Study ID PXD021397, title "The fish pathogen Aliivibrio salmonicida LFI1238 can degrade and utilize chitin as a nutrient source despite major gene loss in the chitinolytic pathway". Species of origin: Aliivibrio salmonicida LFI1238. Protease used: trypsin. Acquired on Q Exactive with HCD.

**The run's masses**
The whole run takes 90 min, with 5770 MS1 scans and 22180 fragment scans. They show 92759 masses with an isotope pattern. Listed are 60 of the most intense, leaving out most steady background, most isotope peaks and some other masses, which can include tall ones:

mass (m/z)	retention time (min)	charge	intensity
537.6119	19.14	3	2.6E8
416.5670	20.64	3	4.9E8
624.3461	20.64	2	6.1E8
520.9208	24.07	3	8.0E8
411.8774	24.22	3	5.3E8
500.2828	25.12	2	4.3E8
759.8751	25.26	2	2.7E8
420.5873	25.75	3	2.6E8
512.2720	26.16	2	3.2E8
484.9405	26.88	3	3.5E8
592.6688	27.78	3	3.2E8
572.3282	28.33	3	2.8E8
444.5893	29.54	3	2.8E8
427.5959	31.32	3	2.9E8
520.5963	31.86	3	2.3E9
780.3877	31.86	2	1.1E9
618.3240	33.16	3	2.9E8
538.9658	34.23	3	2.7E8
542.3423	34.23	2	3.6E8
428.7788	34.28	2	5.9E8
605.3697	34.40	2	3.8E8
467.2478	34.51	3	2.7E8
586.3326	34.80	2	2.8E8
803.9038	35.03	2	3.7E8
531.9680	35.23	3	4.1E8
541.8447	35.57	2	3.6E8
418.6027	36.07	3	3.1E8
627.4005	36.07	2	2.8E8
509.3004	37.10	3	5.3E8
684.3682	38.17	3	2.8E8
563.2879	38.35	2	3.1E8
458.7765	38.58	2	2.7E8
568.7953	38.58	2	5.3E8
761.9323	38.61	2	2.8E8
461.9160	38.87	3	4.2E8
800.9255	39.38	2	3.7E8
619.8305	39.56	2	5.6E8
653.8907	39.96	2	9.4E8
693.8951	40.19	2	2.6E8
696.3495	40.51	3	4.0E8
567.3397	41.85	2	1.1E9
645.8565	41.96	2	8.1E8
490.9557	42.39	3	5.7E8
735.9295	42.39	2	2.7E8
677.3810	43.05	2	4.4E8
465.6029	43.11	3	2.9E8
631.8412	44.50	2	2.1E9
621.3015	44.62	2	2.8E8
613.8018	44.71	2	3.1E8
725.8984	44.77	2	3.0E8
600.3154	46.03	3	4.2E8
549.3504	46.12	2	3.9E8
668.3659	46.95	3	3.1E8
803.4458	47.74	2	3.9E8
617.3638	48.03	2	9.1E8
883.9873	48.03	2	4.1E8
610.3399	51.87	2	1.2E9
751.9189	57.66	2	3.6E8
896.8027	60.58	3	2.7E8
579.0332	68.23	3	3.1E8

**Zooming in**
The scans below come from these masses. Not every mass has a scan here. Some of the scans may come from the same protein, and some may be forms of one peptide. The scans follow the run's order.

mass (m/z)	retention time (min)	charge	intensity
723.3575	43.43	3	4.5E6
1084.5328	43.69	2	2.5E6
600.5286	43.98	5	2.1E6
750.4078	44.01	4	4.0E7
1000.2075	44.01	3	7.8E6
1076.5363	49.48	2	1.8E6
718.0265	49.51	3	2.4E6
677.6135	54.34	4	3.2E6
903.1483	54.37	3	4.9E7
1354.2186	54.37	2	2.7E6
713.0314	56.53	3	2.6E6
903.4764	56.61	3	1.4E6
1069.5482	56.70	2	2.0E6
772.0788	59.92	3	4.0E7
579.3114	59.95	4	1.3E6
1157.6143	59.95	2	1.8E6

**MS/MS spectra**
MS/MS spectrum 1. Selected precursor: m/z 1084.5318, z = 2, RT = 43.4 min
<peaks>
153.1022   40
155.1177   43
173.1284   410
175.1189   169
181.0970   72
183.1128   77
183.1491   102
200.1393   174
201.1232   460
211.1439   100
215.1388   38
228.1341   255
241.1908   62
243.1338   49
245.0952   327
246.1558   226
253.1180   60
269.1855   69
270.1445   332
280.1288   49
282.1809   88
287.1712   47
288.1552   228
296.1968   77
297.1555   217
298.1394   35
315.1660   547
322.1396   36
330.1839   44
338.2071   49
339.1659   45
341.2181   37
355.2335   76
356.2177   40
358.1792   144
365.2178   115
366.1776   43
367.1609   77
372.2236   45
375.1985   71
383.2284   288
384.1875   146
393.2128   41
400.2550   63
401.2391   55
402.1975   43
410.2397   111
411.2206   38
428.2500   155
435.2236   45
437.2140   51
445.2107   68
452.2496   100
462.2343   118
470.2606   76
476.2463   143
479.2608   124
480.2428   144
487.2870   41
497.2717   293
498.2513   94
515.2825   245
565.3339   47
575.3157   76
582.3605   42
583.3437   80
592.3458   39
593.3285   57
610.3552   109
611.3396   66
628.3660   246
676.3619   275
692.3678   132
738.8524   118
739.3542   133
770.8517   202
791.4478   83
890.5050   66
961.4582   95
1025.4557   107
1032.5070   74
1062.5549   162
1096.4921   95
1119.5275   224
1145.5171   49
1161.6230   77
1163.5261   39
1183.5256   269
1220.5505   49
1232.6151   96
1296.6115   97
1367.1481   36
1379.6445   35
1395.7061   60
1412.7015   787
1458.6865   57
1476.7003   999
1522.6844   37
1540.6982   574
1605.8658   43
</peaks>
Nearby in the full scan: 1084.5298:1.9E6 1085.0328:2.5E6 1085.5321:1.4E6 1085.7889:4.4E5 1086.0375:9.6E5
Suggested sequence: SISLNIPM(ox)ISASM(ox)DTVTEAR
Confidence in the match: almost certain
Source protein: Inosine-5'-monophosphate dehydrogenase (guaB, B6EGZ5)
Peaks accounted for:
- a(2), 173.1284
- y(1), 175.1189
- b(2)-H2O, 183.1128
- internal IP-CO, 183.1491
- internal LN-CO, 200.1393
- b(2), 201.1232
- internal IP, 211.1439
- internal LN, 228.1341
- internal PM(ox), 245.0952
- y(2), 246.1558
- b(3)-H2O, 270.1445
- b(3), 288.1552
- internal SLN-H2O, 297.1555
- internal SLN, 315.1660
- internal LNI, 341.2181
- internal IPM(ox), 358.1792
- y(3), 375.1985
- b(4)-H2O, 383.2284
- b(4), 401.2391
- internal ISLN, 428.2500
- internal PM(ox)IS, 445.2107
- y(4), 476.2463
- a(5), 487.2870
- b(5)-H2O, 497.2717
- b(5)-NH3, 498.2513
- b(5), 515.2825
- y(5), 575.3157
- b(6)-H2O, 610.3552
- b(6)-NH3, 611.3396
- b(6), 628.3660
- y(6), 676.3619
- y(14)-CH4SO++, 738.8524
- y(14)-CH4SO++ iso1, 739.3542
- y(14)++, 770.8517
- y(9)-CH4SO, 961.4582
- y(9), 1025.4557
- y(19)-NH3++, 1032.5070
- y(10), 1096.4921
- y(11)-CH4SO, 1119.5275
- y(11), 1183.5256
- y(12)-CH4SO, 1232.6151
- y(12), 1296.6115
- y(13)-CH4SO, 1379.6445
- y(14)-CH4SO, 1476.7003
- y(14)-H2O, 1522.6844
- y(14), 1540.6982

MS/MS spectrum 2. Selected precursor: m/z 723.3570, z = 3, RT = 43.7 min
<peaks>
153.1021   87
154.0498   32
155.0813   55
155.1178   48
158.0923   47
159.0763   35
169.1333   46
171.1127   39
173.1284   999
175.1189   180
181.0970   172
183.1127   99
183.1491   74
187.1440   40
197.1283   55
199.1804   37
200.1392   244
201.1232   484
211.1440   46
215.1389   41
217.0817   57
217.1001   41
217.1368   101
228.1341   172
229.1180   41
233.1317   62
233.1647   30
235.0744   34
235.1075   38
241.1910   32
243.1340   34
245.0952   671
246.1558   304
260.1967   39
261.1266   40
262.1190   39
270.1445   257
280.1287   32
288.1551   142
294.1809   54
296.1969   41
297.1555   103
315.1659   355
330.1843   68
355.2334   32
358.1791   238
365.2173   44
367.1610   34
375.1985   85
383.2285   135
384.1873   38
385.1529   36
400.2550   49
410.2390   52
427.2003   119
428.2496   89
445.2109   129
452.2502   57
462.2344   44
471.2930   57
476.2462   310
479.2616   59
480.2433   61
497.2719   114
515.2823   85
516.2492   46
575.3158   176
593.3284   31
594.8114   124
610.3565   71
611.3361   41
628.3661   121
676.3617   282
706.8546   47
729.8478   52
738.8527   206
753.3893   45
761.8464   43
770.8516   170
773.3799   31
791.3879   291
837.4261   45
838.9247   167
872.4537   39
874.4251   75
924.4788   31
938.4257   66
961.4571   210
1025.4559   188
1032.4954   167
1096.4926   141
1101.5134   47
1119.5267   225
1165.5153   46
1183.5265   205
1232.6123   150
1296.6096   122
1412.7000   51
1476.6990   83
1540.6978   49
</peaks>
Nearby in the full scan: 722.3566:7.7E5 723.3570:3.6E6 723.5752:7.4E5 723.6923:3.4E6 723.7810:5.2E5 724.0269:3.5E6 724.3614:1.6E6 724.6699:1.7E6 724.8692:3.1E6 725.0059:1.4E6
The same neutral mass as scan 1, in a different charge state and at about the same time. Recurring here: that scan's y(5), y(6), y(9), y(10), y(11), y(12), y(14) and y(14)++.
Suggested sequence: SISLNIPM(ox)ISASM(ox)DTVTEAR
Confidence in the match: almost certain
Source protein: Inosine-5'-monophosphate dehydrogenase (guaB, B6EGZ5)
Peaks accounted for:
- y(1)-NH3, 158.0923
- internal SA, 159.0763
- a(2), 173.1284
- y(1), 175.1189
- b(2)-H2O, 183.1127
- internal IP-CO, 183.1491
- internal LN-CO, 200.1392
- b(2), 201.1232
- internal IP, 211.1440
- internal DT, 217.0817
- internal PM(ox)-CO, 217.1001
- internal LN, 228.1341
- internal M(ox)I-CO, 233.1317
- internal SM(ox), 235.0744
- internal PM(ox), 245.0952
- y(2), 246.1558
- internal M(ox)I, 261.1266
- b(3)-H2O, 270.1445
- b(3), 288.1551
- internal SLN-H2O, 297.1555
- internal SLN, 315.1659
- internal IPM(ox), 358.1791
- y(3), 375.1985
- b(4)-H2O, 383.2285
- internal ISLN, 428.2496
- internal PM(ox)IS, 445.2109
- y(4), 476.2462
- b(5)-H2O, 497.2719
- b(5), 515.2823
- internal PM(ox)ISA, 516.2492
- y(5), 575.3158
- b(6)-H2O, 610.3565
- b(6)-NH3, 611.3361
- b(6), 628.3661
- y(6), 676.3617
- y(14)-CH4SO++, 738.8527
- y(14)-H2O++, 761.8464
- y(14)++, 770.8516
- y(7)-H2O, 773.3799
- y(7), 791.3879
- b(8), 872.4537
- y(8)-CH4SO, 874.4251
- y(8), 938.4257
- y(9)-CH4SO, 961.4571
- y(9), 1025.4559
- y(19)-NH3++, 1032.4954
- y(10), 1096.4926
- y(11)-CH4SO, 1119.5267
- y(11)-H2O, 1165.5153
- y(11), 1183.5265
- y(12)-CH4SO, 1232.6123
- y(12), 1296.6096
- y(14)-CH4SO, 1476.6990
- y(14), 1540.6978

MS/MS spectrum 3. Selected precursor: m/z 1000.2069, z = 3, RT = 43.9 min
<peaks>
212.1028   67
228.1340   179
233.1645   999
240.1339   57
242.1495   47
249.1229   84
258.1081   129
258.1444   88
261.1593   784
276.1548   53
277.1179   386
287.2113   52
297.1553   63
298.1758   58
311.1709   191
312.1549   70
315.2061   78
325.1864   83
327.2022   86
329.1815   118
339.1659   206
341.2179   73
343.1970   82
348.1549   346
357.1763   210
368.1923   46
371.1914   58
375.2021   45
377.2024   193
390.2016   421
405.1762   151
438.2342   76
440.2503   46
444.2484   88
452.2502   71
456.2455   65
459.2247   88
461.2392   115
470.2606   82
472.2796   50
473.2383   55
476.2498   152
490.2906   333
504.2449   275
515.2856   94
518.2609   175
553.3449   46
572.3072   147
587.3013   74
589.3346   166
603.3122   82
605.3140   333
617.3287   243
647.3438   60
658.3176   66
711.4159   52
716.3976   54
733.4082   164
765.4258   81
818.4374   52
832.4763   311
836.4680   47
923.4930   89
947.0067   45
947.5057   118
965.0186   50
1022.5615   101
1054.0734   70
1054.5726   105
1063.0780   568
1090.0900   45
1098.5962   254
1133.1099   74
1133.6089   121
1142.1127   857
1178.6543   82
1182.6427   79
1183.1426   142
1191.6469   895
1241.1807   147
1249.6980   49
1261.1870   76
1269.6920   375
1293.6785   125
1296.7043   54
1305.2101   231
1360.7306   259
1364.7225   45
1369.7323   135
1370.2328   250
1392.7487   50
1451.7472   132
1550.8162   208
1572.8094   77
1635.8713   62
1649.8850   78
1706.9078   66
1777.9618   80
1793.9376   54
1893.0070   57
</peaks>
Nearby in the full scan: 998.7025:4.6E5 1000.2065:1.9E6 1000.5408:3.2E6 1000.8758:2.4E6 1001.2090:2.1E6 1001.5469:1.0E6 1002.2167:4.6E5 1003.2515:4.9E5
Suggested sequence: IFEAGVVSAPVTVRPDATIQDVKDLTEK
Confidence in the match: almost certain
Source protein: Inosine-5'-monophosphate dehydrogenase (guaB, B6EGZ5)
Peaks accounted for:
- internal AGV, 228.1340
- a(2), 233.1645
- internal IQ, 242.1495
- internal FE-CO, 249.1229
- internal EAG, 258.1081
- y(2)-H2O, 258.1444
- b(2), 261.1593
- y(2), 276.1548
- internal FE, 277.1179
- internal PVT, 298.1758
- internal TIQ-H2O, 325.1864
- internal AGVV, 327.2022
- internal TIQ, 343.1970
- internal FEA, 348.1549
- internal IQD, 357.1763
- y(3), 377.2024
- b(3), 390.2016
- internal FEAG, 405.1762
- internal IQDV, 456.2455
- b(4), 461.2392
- y(4)-H2O, 472.2796
- y(4), 490.2906
- b(5), 518.2609
- internal PVTVR, 553.3449
- y(5)-H2O, 587.3013
- a(6), 589.3346
- y(5), 605.3140
- b(6), 617.3287
- b(7), 716.3976
- y(6), 733.4082
- y(7), 832.4763
- y(8), 947.5057
- y(17)++, 965.0186
- y(19)-H2O++, 1054.0734
- y(19)-NH3++, 1054.5726
- y(19)++, 1063.0780
- y(20)-NH3++, 1090.0900
- y(20)++, 1098.5962
- y(21)-H2O++, 1133.1099
- b(22)++, 1133.6089
- y(21)++, 1142.1127
- y(22)-H2O++, 1182.6427
- y(22)-NH3++, 1183.1426
- y(22)++, 1191.6469
- y(23)++, 1241.1807
- y(24)-NH3++, 1261.1870
- y(24)++, 1269.6920
- y(25)-NH3++, 1296.7043
- y(25)++, 1305.2101
- y(12), 1360.7306
- y(26)++, 1369.7323
- y(26)++ iso1, 1370.2328
- y(14), 1572.8094
- b(18)-NH3, 1793.9376

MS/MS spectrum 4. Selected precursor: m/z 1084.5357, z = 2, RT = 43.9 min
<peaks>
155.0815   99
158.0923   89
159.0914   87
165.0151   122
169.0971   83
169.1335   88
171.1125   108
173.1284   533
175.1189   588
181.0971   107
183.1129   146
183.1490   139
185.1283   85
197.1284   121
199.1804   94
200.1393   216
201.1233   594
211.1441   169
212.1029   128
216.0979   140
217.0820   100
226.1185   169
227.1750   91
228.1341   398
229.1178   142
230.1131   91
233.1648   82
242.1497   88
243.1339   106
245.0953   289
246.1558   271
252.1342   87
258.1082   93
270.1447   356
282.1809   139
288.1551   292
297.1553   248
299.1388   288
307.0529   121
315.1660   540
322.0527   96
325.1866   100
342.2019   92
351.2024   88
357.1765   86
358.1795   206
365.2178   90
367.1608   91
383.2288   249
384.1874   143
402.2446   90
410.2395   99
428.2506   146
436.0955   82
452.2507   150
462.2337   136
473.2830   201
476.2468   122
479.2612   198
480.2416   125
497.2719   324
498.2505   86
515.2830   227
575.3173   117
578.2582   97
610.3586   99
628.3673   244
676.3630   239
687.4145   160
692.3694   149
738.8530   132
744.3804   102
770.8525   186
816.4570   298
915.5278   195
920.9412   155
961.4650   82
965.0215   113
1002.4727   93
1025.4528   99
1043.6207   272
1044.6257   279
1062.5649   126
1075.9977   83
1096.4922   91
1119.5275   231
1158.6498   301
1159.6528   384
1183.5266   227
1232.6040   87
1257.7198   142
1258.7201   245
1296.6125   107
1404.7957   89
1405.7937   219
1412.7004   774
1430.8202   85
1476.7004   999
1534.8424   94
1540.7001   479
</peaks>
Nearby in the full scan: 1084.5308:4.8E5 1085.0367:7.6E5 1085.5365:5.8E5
The same neutral mass as scan 2, at another charge and at about the same time. Shared peaks include that scan's y(5), y(6), y(9), y(10), y(11), y(12), y(14) and y(14)++.
Suggested sequence: SISLNIPM(ox)ISASM(ox)DTVTEAR
Confidence in the match: almost certain
Source protein: Inosine-5'-monophosphate dehydrogenase (guaB, B6EGZ5)
Peaks accounted for:
- y(1)-NH3, 158.0923
- a(2), 173.1284
- y(1), 175.1189
- b(2)-H2O, 183.1129
- b(2), 201.1233
- y(2), 246.1558
- b(3)-H2O, 270.1447
- b(3), 288.1551
- internal SLN-H2O, 297.1553
- internal SLN, 315.1660
- internal NIP, 325.1866
- internal IPM(ox), 358.1795
- b(4)-H2O, 383.2288
- internal ISLN, 428.2506
- y(4), 476.2468
- b(5)-H2O, 497.2719
- b(5), 515.2830
- y(5), 575.3173
- b(6)-H2O, 610.3586
- b(6), 628.3673
- y(6), 676.3630
- y(14)-CH4SO++, 738.8530
- y(14)++, 770.8525
- y(9)-CH4SO, 961.4650
- y(9), 1025.4528
- y(10), 1096.4922
- y(11)-CH4SO, 1119.5275
- y(11), 1183.5266
- y(12), 1296.6125
- y(14)-CH4SO, 1476.7004
- y(14), 1540.7001

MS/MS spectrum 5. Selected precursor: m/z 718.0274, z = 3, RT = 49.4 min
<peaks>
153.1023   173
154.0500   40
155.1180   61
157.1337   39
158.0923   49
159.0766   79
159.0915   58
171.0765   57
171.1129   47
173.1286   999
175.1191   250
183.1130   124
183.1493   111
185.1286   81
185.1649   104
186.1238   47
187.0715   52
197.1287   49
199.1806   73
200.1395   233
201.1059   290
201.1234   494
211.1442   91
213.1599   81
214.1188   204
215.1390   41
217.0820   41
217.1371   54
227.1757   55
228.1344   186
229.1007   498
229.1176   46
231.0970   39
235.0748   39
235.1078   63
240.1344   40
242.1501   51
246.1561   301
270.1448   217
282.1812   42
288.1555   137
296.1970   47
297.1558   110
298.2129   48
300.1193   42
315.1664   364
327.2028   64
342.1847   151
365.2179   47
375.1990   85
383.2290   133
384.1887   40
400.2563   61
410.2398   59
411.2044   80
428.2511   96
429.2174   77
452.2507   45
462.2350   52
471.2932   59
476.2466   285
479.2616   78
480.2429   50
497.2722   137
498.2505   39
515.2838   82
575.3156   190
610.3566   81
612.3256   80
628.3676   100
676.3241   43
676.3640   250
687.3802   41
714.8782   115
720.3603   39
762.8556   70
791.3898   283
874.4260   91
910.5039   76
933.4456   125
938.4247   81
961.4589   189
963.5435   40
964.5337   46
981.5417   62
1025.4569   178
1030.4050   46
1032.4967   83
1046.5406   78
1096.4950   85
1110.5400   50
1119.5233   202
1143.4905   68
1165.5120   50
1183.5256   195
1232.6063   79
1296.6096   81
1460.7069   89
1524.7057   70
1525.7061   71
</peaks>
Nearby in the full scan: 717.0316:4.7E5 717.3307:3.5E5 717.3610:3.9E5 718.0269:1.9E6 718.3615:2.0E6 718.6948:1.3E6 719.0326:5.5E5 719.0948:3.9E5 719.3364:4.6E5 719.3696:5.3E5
Compared with scan 1, the neutral mass is about 15.99 Da lighter. The peaks in common include scan 1's y(3), y(4), y(5), y(6), y(9), y(10), y(11) and y(12). Shifted by that mass, divided by the ion's charge: scan 1's y(14) to 1524.7057, y(14)++ to 762.8556.
Suggested sequence: SISLNIPMISASM(ox)DTVTEAR
Confidence in the match: almost certain
Source protein: Inosine-5'-monophosphate dehydrogenase (guaB, B6EGZ5)
Peaks accounted for:
- y(1)-NH3, 158.0923
- internal SA, 159.0766
- a(2), 173.1286
- y(1), 175.1191
- b(2)-H2O, 183.1130
- internal IP-CO, 183.1493
- internal LN-CO, 200.1395
- internal PM-CO, 201.1059
- b(2), 201.1234
- internal IP, 211.1442
- internal DT, 217.0820
- internal LN, 228.1344
- internal PM, 229.1007
- internal TE, 231.0970
- internal SM(ox), 235.0748
- y(2), 246.1561
- b(3)-H2O, 270.1448
- b(3), 288.1555
- internal SLN-H2O, 297.1558
- internal SLN, 315.1664
- internal IPM, 342.1847
- y(3), 375.1990
- b(4)-H2O, 383.2290
- internal ISLN, 428.2511
- internal PMIS, 429.2174
- y(4), 476.2466
- b(5)-H2O, 497.2722
- b(5), 515.2838
- y(5), 575.3156
- b(6)-H2O, 610.3566
- b(6), 628.3676
- y(6), 676.3640
- y(14)++, 762.8556
- y(7), 791.3898
- y(8)-CH4SO, 874.4260
- y(8), 938.4247
- y(9)-CH4SO, 961.4589
- y(9), 1025.4569
- y(10)-CH4SO, 1032.4967
- y(10), 1096.4950
- y(11)-CH4SO, 1119.5233
- y(11)-H2O, 1165.5120
- y(11), 1183.5256
- y(12)-CH4SO, 1232.6063
- y(12), 1296.6096
- y(14)-CH4SO, 1460.7069
- y(14), 1524.7057
- y(14) iso1, 1525.7061

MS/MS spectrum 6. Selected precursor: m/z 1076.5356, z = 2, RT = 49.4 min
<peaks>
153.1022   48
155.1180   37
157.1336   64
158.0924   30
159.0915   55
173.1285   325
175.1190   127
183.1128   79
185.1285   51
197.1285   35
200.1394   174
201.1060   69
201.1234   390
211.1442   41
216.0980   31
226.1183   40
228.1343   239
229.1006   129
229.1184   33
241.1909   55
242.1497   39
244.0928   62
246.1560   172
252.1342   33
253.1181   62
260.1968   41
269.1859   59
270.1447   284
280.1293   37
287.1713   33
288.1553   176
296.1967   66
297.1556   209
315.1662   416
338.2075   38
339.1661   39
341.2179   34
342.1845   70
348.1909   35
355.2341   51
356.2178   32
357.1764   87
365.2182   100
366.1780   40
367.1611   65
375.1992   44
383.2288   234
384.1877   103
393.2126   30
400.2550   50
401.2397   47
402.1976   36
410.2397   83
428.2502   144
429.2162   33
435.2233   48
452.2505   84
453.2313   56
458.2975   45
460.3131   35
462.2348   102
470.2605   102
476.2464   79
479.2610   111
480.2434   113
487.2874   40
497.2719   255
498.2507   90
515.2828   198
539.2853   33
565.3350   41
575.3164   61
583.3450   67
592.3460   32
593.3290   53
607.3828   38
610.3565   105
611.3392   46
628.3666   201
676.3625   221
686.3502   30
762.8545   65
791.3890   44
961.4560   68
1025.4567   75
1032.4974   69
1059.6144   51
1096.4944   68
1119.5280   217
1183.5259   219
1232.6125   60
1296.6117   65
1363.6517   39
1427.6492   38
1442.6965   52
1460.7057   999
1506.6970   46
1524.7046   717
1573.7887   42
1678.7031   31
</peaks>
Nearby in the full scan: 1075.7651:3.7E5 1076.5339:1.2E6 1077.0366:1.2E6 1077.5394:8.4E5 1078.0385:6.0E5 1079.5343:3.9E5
Same neutral mass as scan 5, at another charge and at about the same time. The peaks in common include that scan's y(6), y(7), y(9), y(10), y(11), y(12), y(14) and y(14)++.
Suggested sequence: SISLNIPMISASM(ox)DTVTEAR
Confidence in the match: almost certain
Source protein: Inosine-5'-monophosphate dehydrogenase (guaB, B6EGZ5)
Peaks accounted for:
- y(1)-NH3, 158.0924
- a(2), 173.1285
- y(1), 175.1190
- b(2)-H2O, 183.1128
- internal LN-CO, 200.1394
- internal PM-CO, 201.1060
- b(2), 201.1234
- internal IP, 211.1442
- internal LN, 228.1343
- internal PM, 229.1006
- y(2), 246.1560
- b(3)-H2O, 270.1447
- b(3), 288.1553
- internal SLN-H2O, 297.1556
- internal SLN, 315.1662
- internal LNI, 341.2179
- internal IPM, 342.1845
- y(3), 375.1992
- b(4)-H2O, 383.2288
- b(4), 401.2397
- internal ISLN, 428.2502
- internal PMIS, 429.2162
- y(4), 476.2464
- a(5), 487.2874
- b(5)-H2O, 497.2719
- b(5)-NH3, 498.2507
- b(5), 515.2828
- y(5), 575.3164
- b(6)-H2O, 610.3565
- b(6)-NH3, 611.3392
- b(6), 628.3666
- y(6), 676.3625
- y(14)++, 762.8545
- y(7), 791.3890
- y(9)-CH4SO, 961.4560
- y(9), 1025.4567
- y(10)-CH4SO, 1032.4974
- y(10), 1096.4944
- y(11)-CH4SO, 1119.5280
- y(11), 1183.5259
- y(12)-CH4SO, 1232.6125
- y(12), 1296.6117
- y(13)-CH4SO, 1363.6517
- y(13), 1427.6492
- y(14)-CH4SO, 1460.7057
- y(14)-H2O, 1506.6970
- y(14), 1524.7046
- y(15)-CH4SO, 1573.7887

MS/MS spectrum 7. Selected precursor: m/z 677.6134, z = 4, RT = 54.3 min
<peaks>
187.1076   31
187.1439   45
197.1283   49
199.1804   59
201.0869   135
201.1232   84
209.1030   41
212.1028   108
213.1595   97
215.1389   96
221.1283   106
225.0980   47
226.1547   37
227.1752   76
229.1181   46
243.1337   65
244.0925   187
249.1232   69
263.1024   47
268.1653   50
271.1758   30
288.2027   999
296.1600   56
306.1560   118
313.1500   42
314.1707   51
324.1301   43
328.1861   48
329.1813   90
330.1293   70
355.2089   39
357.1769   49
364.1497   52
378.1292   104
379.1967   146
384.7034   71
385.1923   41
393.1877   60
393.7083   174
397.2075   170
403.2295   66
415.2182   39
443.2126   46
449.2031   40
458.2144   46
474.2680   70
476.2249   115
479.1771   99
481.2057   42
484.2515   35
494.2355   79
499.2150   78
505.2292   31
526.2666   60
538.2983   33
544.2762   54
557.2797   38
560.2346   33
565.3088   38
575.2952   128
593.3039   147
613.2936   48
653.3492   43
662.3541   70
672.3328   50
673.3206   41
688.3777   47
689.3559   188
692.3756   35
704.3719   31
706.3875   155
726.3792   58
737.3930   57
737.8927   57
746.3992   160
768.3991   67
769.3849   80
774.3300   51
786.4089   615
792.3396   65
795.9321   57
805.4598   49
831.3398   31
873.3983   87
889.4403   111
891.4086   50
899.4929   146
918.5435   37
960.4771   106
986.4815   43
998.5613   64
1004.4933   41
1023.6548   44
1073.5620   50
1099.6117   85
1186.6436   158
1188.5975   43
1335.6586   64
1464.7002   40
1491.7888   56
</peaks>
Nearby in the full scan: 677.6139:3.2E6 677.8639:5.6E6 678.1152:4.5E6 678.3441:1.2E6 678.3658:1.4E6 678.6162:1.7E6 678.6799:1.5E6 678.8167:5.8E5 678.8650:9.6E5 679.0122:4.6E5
Suggested sequence: EALTFDDVLLVPAHSTVLPNTADIR
Confidence in the match: almost certain
Source protein: Inosine-5'-monophosphate dehydrogenase (guaB, B6EGZ5)
Peaks accounted for:
- internal LT-CO, 187.1439
- internal VP, 197.1283
- internal LL-CO, 199.1804
- b(2), 201.0869
- internal TV, 201.1232
- internal AH, 209.1030
- internal PN, 212.1028
- internal VL, 213.1595
- internal LT, 215.1389
- internal TF-CO, 221.1283
- internal HS, 225.0980
- internal LL, 227.1752
- internal DI, 229.1181
- internal TF, 249.1232
- internal FD, 263.1024
- internal VPA, 268.1653
- y(2)-NH3, 271.1758
- y(2), 288.2027
- b(3)-H2O, 296.1600
- internal PAH, 306.1560
- internal PNT, 313.1500
- b(3), 314.1707
- internal DVL, 328.1861
- internal DDV, 330.1293
- internal TFD, 364.1497
- internal FDD, 378.1292
- y(7)-H2O++, 384.7034
- y(7)-NH3++, 385.1923
- internal PAHS, 393.1877
- y(7)++, 393.7083
- b(4)-H2O, 397.2075
- y(3), 403.2295
- b(4), 415.2182
- internal DDVL, 443.2126
- y(4), 474.2680
- internal TFDD, 479.1771
- internal PAHST, 494.2355
- internal PNTAD, 499.2150
- b(5)-H2O, 544.2762
- internal PAHSTV, 593.3039
- y(12)-H2O++, 653.3492
- y(12)++, 662.3541
- y(6)-NH3, 672.3328
- y(6), 689.3559
- y(14)-H2O++, 737.3930
- y(14)-H2O++ iso1, 737.8927
- y(14)++, 746.3992
- y(7)-H2O, 768.3991
- y(7)-NH3, 769.3849
- b(7)-H2O, 774.3300
- y(7), 786.4089
- b(7), 792.3396
- y(15)++, 795.9321
- b(8)-H2O, 873.3983
- b(8), 891.4086
- y(8), 899.4929
- b(9)-H2O, 986.4815
- y(9), 998.5613
- b(9), 1004.4933
- y(10), 1099.6117
- y(11), 1186.6436
- y(14), 1491.7888
Probable co-eluting peptide: AGDIVIEFDLAYLEEHAK, charge 3, m/z 678.35; its peaks: b(3) 244.0925, y(3) 355.2089, b(4) 357.1769, y(4) 484.2515, y(5) 613.2936, y(6) 726.3792, y(7) 889.4403, y(8) 960.4771, y(9) 1073.5620, y(11) 1335.6586, y(12) 1464.7002

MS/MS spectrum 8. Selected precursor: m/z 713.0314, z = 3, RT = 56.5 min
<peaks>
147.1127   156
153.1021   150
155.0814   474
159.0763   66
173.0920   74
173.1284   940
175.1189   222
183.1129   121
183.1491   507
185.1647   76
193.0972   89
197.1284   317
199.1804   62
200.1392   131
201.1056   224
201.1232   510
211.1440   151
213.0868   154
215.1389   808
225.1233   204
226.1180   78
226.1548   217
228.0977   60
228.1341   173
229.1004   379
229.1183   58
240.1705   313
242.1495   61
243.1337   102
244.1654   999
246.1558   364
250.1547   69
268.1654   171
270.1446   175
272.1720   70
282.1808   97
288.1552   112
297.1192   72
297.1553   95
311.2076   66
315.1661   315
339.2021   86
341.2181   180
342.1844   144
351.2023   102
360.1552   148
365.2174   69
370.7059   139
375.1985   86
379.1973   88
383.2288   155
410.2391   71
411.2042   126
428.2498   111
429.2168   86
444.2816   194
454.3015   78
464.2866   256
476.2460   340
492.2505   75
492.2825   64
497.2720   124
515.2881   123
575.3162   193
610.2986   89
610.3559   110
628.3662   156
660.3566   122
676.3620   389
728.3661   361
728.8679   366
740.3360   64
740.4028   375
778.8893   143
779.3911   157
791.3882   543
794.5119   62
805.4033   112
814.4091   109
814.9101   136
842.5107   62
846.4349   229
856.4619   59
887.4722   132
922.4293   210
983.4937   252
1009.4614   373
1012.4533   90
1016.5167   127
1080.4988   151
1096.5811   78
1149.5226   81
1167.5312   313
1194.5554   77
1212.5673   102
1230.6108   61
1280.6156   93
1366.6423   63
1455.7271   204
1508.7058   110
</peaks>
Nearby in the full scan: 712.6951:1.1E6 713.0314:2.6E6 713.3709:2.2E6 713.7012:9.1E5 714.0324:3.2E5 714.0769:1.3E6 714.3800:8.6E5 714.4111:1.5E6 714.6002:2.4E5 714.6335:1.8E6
Suggested sequence: SISLNIPMISASMDTVTEAR via the M+1 peak
Confidence in the match: almost certain
Source protein: Inosine-5'-monophosphate dehydrogenase (guaB, B6EGZ5)
Peaks accounted for:
- a(2), 173.1284
- y(1), 175.1189
- b(2)-H2O, 183.1129
- b(2), 201.1232
- y(2), 246.1558
- b(3)-H2O, 270.1446
- b(3), 288.1552
- internal SLN-H2O, 297.1553
- internal SLN, 315.1661
- internal LNI, 341.2181
- internal IPM, 342.1844
- y(3), 375.1985
- b(4)-H2O, 383.2288
- internal ISLN, 428.2498
- internal PMIS, 429.2168
- y(4), 476.2460
- b(5)-H2O, 497.2720
- y(5), 575.3162
- b(6)-H2O, 610.3559
- b(6), 628.3662
- y(6), 676.3620
- y(7), 791.3882
- b(8), 856.4619
- y(8), 922.4293
- y(9), 1009.4614
- y(19)-NH3++, 1016.5167
- y(10), 1080.4988
- y(11)-H2O, 1149.5226
- y(11), 1167.5312
- y(12), 1280.6156
- y(14), 1508.7058

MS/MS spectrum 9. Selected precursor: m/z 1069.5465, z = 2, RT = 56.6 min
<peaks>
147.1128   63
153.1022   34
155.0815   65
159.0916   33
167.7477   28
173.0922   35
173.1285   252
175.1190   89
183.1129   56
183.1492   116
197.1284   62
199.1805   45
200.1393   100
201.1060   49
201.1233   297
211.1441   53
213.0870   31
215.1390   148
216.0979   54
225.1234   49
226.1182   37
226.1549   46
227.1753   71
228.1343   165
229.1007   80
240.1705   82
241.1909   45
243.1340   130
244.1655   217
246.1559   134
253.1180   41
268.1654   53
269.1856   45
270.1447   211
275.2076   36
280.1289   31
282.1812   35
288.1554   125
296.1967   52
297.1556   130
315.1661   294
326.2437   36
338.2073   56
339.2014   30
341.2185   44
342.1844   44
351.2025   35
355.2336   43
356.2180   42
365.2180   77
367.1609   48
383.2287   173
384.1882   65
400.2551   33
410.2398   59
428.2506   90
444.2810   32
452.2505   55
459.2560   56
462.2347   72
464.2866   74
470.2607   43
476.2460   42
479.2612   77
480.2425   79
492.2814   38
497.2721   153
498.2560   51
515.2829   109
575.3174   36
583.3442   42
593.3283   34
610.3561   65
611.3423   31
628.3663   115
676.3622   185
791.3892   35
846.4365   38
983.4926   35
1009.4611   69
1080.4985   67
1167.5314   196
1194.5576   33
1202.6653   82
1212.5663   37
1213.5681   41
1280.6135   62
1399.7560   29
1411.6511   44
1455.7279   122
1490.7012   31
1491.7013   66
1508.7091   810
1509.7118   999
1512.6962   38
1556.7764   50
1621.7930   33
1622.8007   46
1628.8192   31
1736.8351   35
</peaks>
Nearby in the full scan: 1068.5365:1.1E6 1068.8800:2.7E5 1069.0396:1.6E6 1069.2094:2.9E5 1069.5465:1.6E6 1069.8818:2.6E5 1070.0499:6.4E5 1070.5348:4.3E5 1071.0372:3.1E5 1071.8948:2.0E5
Suggested sequence: SISLNIPMISASMDTVTEAR via the M+2 peak
Confidence in the match: almost certain
Source protein: Inosine-5'-monophosphate dehydrogenase (guaB, B6EGZ5)
Peaks accounted for:
- a(2), 173.1285
- y(1), 175.1190
- b(2)-H2O, 183.1129
- b(2), 201.1233
- y(2), 246.1559
- b(3)-H2O, 270.1447
- b(3), 288.1554
- internal SLN-H2O, 297.1556
- internal SLN, 315.1661
- internal LNI, 341.2185
- internal IPM, 342.1844
- b(4)-H2O, 383.2287
- internal ISLN, 428.2506
- y(4), 476.2460
- b(5)-H2O, 497.2721
- b(5)-NH3, 498.2560
- b(5), 515.2829
- y(5), 575.3174
- b(6)-H2O, 610.3561
- b(6)-NH3, 611.3423
- b(6), 628.3663
- y(6), 676.3622
- y(7), 791.3892
- y(9), 1009.4611
- y(10), 1080.4985
- y(11), 1167.5314
- y(12), 1280.6135
- y(13), 1411.6511
- y(14)-H2O, 1490.7012
- y(14)-H2O iso1, 1491.7013
- y(14), 1508.7091
- y(14) iso1, 1509.7118
- y(15), 1621.7930
- y(15) iso1, 1622.8007

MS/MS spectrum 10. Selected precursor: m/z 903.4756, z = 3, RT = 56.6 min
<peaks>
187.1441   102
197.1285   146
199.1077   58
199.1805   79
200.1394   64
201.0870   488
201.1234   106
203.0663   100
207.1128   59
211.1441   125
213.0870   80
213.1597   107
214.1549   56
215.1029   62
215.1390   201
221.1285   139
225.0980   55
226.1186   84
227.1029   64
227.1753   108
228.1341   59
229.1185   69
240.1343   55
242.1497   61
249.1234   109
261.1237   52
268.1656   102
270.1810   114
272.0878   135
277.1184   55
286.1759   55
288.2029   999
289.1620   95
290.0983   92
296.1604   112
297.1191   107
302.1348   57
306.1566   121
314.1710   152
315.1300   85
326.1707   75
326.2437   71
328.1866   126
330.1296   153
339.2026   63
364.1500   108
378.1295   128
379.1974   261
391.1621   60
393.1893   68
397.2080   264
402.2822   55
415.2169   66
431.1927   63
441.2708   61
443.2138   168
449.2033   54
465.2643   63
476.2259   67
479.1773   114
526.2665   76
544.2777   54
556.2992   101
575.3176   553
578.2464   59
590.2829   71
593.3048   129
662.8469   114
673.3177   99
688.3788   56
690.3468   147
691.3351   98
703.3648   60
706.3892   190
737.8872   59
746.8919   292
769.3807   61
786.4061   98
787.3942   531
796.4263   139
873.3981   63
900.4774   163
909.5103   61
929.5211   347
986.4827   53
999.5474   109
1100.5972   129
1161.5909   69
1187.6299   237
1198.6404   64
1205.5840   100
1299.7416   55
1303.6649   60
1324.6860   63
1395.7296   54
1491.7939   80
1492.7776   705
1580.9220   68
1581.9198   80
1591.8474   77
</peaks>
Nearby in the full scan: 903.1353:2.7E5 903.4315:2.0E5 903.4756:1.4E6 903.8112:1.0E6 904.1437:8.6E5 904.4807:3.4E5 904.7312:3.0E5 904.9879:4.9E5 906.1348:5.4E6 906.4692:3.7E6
Against scan 7, the neutral mass is about 0.98 Da heavier. Shared peaks include that scan's b(2), b(3), b(4) and y(2). Shifted by that mass: scan 7's y(6) to 690.3468, y(7) to 787.3942, y(8) to 900.4774, y(9) to 999.5474, y(10) to 1100.5972.
Suggested sequence: EALTFDDVLLVPAHSTVLPN(deam)TADIR
Confidence in the match: almost certain
Source protein: Inosine-5'-monophosphate dehydrogenase (guaB, B6EGZ5)
Peaks accounted for:
- internal LT-CO, 187.1441
- internal VP, 197.1285
- internal LL-CO, 199.1805
- b(2), 201.0870
- internal TV, 201.1234
- internal LP, 211.1441
- internal PN(deam), 213.0870
- internal VL, 213.1597
- internal DV, 215.1029
- internal LT, 215.1390
- internal TF-CO, 221.1285
- internal HS, 225.0980
- internal LL, 227.1753
- internal DI, 229.1185
- internal TF, 249.1234
- internal VPA, 268.1656
- a(3), 286.1759
- y(2), 288.2029
- b(3)-H2O, 296.1604
- internal PAH, 306.1566
- b(3), 314.1710
- internal LPN(deam), 326.1707
- internal VLL, 326.2437
- internal DVL, 328.1866
- internal DDV, 330.1296
- internal TFD, 364.1500
- internal FDD, 378.1295
- internal PAHS, 393.1893
- b(4)-H2O, 397.2080
- b(4), 415.2169
- internal DVLL, 441.2708
- internal DDVL, 443.2138
- internal TFDD, 479.1773
- b(5)-H2O, 544.2777
- y(5), 575.3176
- internal PAHSTV, 593.3048
- y(12)++, 662.8469
- y(6)-NH3, 673.3177
- y(6), 690.3468
- y(14)-H2O++, 737.8872
- y(14)++, 746.8919
- y(7)-H2O, 769.3807
- y(7), 787.3942
- y(15)++, 796.4263
- b(8)-H2O, 873.3981
- y(8), 900.4774
- y(17)++, 909.5103
- b(9)-H2O, 986.4827
- y(9), 999.5474
- y(10), 1100.5972
- y(11), 1187.6299
- b(11)-H2O, 1198.6404
- y(12), 1324.6860
- y(13), 1395.7296
- y(14), 1492.7776
- y(15), 1591.8474

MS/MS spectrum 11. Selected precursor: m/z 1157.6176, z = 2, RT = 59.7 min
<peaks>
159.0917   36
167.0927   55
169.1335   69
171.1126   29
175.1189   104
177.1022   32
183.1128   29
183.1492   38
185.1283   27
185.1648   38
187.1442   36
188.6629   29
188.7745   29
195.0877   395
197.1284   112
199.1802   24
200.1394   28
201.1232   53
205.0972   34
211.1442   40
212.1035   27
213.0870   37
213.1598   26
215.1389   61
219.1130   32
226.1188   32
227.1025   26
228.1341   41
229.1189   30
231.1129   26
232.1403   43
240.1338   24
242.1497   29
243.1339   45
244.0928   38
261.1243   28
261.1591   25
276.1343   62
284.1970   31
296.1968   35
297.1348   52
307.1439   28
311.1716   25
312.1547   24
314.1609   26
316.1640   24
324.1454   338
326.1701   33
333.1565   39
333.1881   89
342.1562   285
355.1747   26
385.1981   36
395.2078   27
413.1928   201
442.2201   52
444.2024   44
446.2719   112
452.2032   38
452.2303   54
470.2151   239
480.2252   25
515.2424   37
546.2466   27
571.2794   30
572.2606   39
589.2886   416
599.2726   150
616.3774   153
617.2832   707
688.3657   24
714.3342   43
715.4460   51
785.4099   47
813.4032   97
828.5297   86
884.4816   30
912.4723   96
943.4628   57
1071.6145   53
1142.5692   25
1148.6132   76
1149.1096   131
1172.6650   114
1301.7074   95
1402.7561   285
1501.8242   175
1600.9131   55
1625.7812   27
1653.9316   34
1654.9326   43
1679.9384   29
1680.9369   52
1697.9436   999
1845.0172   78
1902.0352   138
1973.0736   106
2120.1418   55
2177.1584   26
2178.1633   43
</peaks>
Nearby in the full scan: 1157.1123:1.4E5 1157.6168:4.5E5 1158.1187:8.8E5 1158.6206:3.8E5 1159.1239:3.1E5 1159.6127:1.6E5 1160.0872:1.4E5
Suggested sequence: HGFAGFPVVTETNELVGIITGR
Confidence in the match: almost certain
Source protein: Inosine-5'-monophosphate dehydrogenase (guaB, B6EGZ5)
Peaks accounted for:
- a(2), 167.0927
- internal PV-CO, 169.1335
- internal GI, 171.1126
- y(1), 175.1189
- internal GF-CO, 177.1022
- internal VT-H2O, 183.1128
- internal LV-CO, 185.1648
- internal IT-CO, 187.1442
- b(2), 195.0877
- internal PV, 197.1284
- internal VT, 201.1232
- internal GF, 205.0972
- internal LV, 213.1598
- internal IT, 215.1389
- internal FA, 219.1130
- y(2), 232.1403
- internal EL, 243.1339
- internal NE, 244.0928
- internal GFA, 276.1343
- internal GII, 284.1970
- internal PVV, 296.1968
- a(3), 314.1609
- y(3)-NH3, 316.1640
- b(3)-H2O, 324.1454
- internal GFAG, 333.1565
- y(3), 333.1881
- b(3), 342.1562
- a(4), 385.1981
- b(4), 413.1928
- a(5), 442.2201
- y(4), 446.2719
- b(5)-H2O, 452.2032
- b(5), 470.2151
- a(6), 589.2886
- b(6)-H2O, 599.2726
- y(6), 616.3774
- b(6), 617.2832
- b(7), 714.3342
- y(7), 715.4460
- a(8), 785.4099
- b(8), 813.4032
- y(8), 828.5297
- a(9), 884.4816
- b(9), 912.4723
- y(10), 1071.6145
- b(11), 1142.5692
- prec-H2O++, 1148.6132
- prec-NH3++, 1149.1096
- y(11), 1172.6650
- y(12), 1301.7074
- y(13), 1402.7561
- y(14), 1501.8242
- y(16)-H2O, 1679.9384
- y(16)-H2O iso1, 1680.9369
- y(16), 1697.9436
- y(17), 1845.0172
- y(18), 1902.0352
- y(19), 1973.0736
- y(20), 2120.1418
- y(21), 2177.1584
- y(21) iso1, 2178.1633

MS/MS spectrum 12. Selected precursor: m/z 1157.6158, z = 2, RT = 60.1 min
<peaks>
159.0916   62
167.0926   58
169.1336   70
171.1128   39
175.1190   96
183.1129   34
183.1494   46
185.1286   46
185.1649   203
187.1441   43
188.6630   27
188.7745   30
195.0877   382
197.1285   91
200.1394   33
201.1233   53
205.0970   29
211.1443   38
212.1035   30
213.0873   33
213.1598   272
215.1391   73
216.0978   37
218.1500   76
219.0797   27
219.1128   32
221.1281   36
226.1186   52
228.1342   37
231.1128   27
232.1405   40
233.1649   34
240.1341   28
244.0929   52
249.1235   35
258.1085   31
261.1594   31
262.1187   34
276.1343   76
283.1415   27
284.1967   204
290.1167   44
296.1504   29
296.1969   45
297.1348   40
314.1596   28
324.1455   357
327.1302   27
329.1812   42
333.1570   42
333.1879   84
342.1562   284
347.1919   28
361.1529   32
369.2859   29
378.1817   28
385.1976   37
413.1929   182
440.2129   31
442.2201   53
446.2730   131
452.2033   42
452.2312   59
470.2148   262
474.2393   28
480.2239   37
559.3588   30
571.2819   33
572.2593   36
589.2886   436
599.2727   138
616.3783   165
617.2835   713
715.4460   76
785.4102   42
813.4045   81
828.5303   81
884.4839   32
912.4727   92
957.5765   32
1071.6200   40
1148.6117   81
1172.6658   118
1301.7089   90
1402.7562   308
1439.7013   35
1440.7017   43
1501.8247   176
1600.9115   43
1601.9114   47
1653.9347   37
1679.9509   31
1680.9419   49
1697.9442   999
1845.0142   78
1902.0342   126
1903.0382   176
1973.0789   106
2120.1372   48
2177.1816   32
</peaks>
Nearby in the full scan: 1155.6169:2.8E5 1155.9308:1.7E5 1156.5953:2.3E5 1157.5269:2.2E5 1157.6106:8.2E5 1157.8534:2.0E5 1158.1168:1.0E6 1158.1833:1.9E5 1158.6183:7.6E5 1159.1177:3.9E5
The same precursor as scan 11 and at about the same time. Recurring here: that scan's y(12), y(13), y(14), y(16), y(17), y(18), y(19) and y(20).
Suggested sequence: HGFAGFPVVTETNELVGIITGR
Confidence in the match: almost certain
Source protein: Inosine-5'-monophosphate dehydrogenase (guaB, B6EGZ5)
Peaks accounted for:
- a(2), 167.0926
- internal PV-CO, 169.1336
- internal GI, 171.1128
- y(1), 175.1190
- internal VT-H2O, 183.1129
- internal LV-CO, 185.1649
- internal IT-CO, 187.1441
- b(2), 195.0877
- internal PV, 197.1285
- internal VT, 201.1233
- internal GF, 205.0970
- internal LV, 213.1598
- internal IT, 215.1391
- internal TN, 216.0978
- internal FA, 219.1128
- y(2), 232.1405
- internal NE, 244.0929
- internal GFA, 276.1343
- internal GII, 284.1967
- internal PVV, 296.1969
- a(3), 314.1596
- b(3)-H2O, 324.1455
- internal GFAG, 333.1570
- y(3), 333.1879
- b(3), 342.1562
- a(4), 385.1976
- b(4), 413.1929
- a(5), 442.2201
- y(4), 446.2730
- b(5)-H2O, 452.2033
- b(5), 470.2148
- y(5), 559.3588
- a(6), 589.2886
- b(6)-H2O, 599.2727
- y(6), 616.3783
- b(6), 617.2835
- y(7), 715.4460
- a(8), 785.4102
- b(8), 813.4045
- y(8), 828.5303
- a(9), 884.4839
- b(9), 912.4727
- y(9), 957.5765
- y(10), 1071.6200
- prec-H2O++, 1148.6117
- y(11), 1172.6658
- y(12), 1301.7089
- y(13), 1402.7562
- y(14), 1501.8247
- y(16), 1697.9442
- y(17), 1845.0142
- y(18), 1902.0342
- y(18) iso1, 1903.0382
- y(19), 1973.0789
- y(20), 2120.1372

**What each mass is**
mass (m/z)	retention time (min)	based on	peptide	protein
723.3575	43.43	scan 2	SISLNIPM(ox)ISASM(ox)DTVTEAR	guaB
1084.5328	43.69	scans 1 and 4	SISLNIPM(ox)ISASM(ox)DTVTEAR	guaB
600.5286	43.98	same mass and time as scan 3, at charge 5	IFEAGVVSAPVTVRPDATIQDVKDLTEK	guaB
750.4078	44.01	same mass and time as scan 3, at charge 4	IFEAGVVSAPVTVRPDATIQDVKDLTEK	guaB
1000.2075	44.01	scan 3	IFEAGVVSAPVTVRPDATIQDVKDLTEK	guaB
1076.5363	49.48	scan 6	SISLNIPMISASM(ox)DTVTEAR	guaB
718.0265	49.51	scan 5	SISLNIPMISASM(ox)DTVTEAR	guaB
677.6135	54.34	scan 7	EALTFDDVLLVPAHSTVLPNTADIR	guaB
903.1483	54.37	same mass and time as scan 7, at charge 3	EALTFDDVLLVPAHSTVLPNTADIR	guaB
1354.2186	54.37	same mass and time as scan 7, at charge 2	EALTFDDVLLVPAHSTVLPNTADIR	guaB
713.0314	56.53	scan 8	SISLNIPMISASMDTVTEAR via the M+1 peak	guaB
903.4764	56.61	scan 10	EALTFDDVLLVPAHSTVLPN(deam)TADIR	guaB
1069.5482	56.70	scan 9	SISLNIPMISASMDTVTEAR via the M+2 peak	guaB
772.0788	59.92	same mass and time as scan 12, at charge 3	HGFAGFPVVTETNELVGIITGR	guaB
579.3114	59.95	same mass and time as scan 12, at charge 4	HGFAGFPVVTETNELVGIITGR	guaB
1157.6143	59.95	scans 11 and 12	HGFAGFPVVTETNELVGIITGR	guaB

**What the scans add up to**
- Scans 1, 2, 3, 4, 5, 6, 7, 8, 9, 10, 11 and 12: 4 peptides of Inosine-5'-monophosphate dehydrogenase (guaB, B6EGZ5). These scans cover residues 7-31, 37-56 and 88-137 of its 487 residues.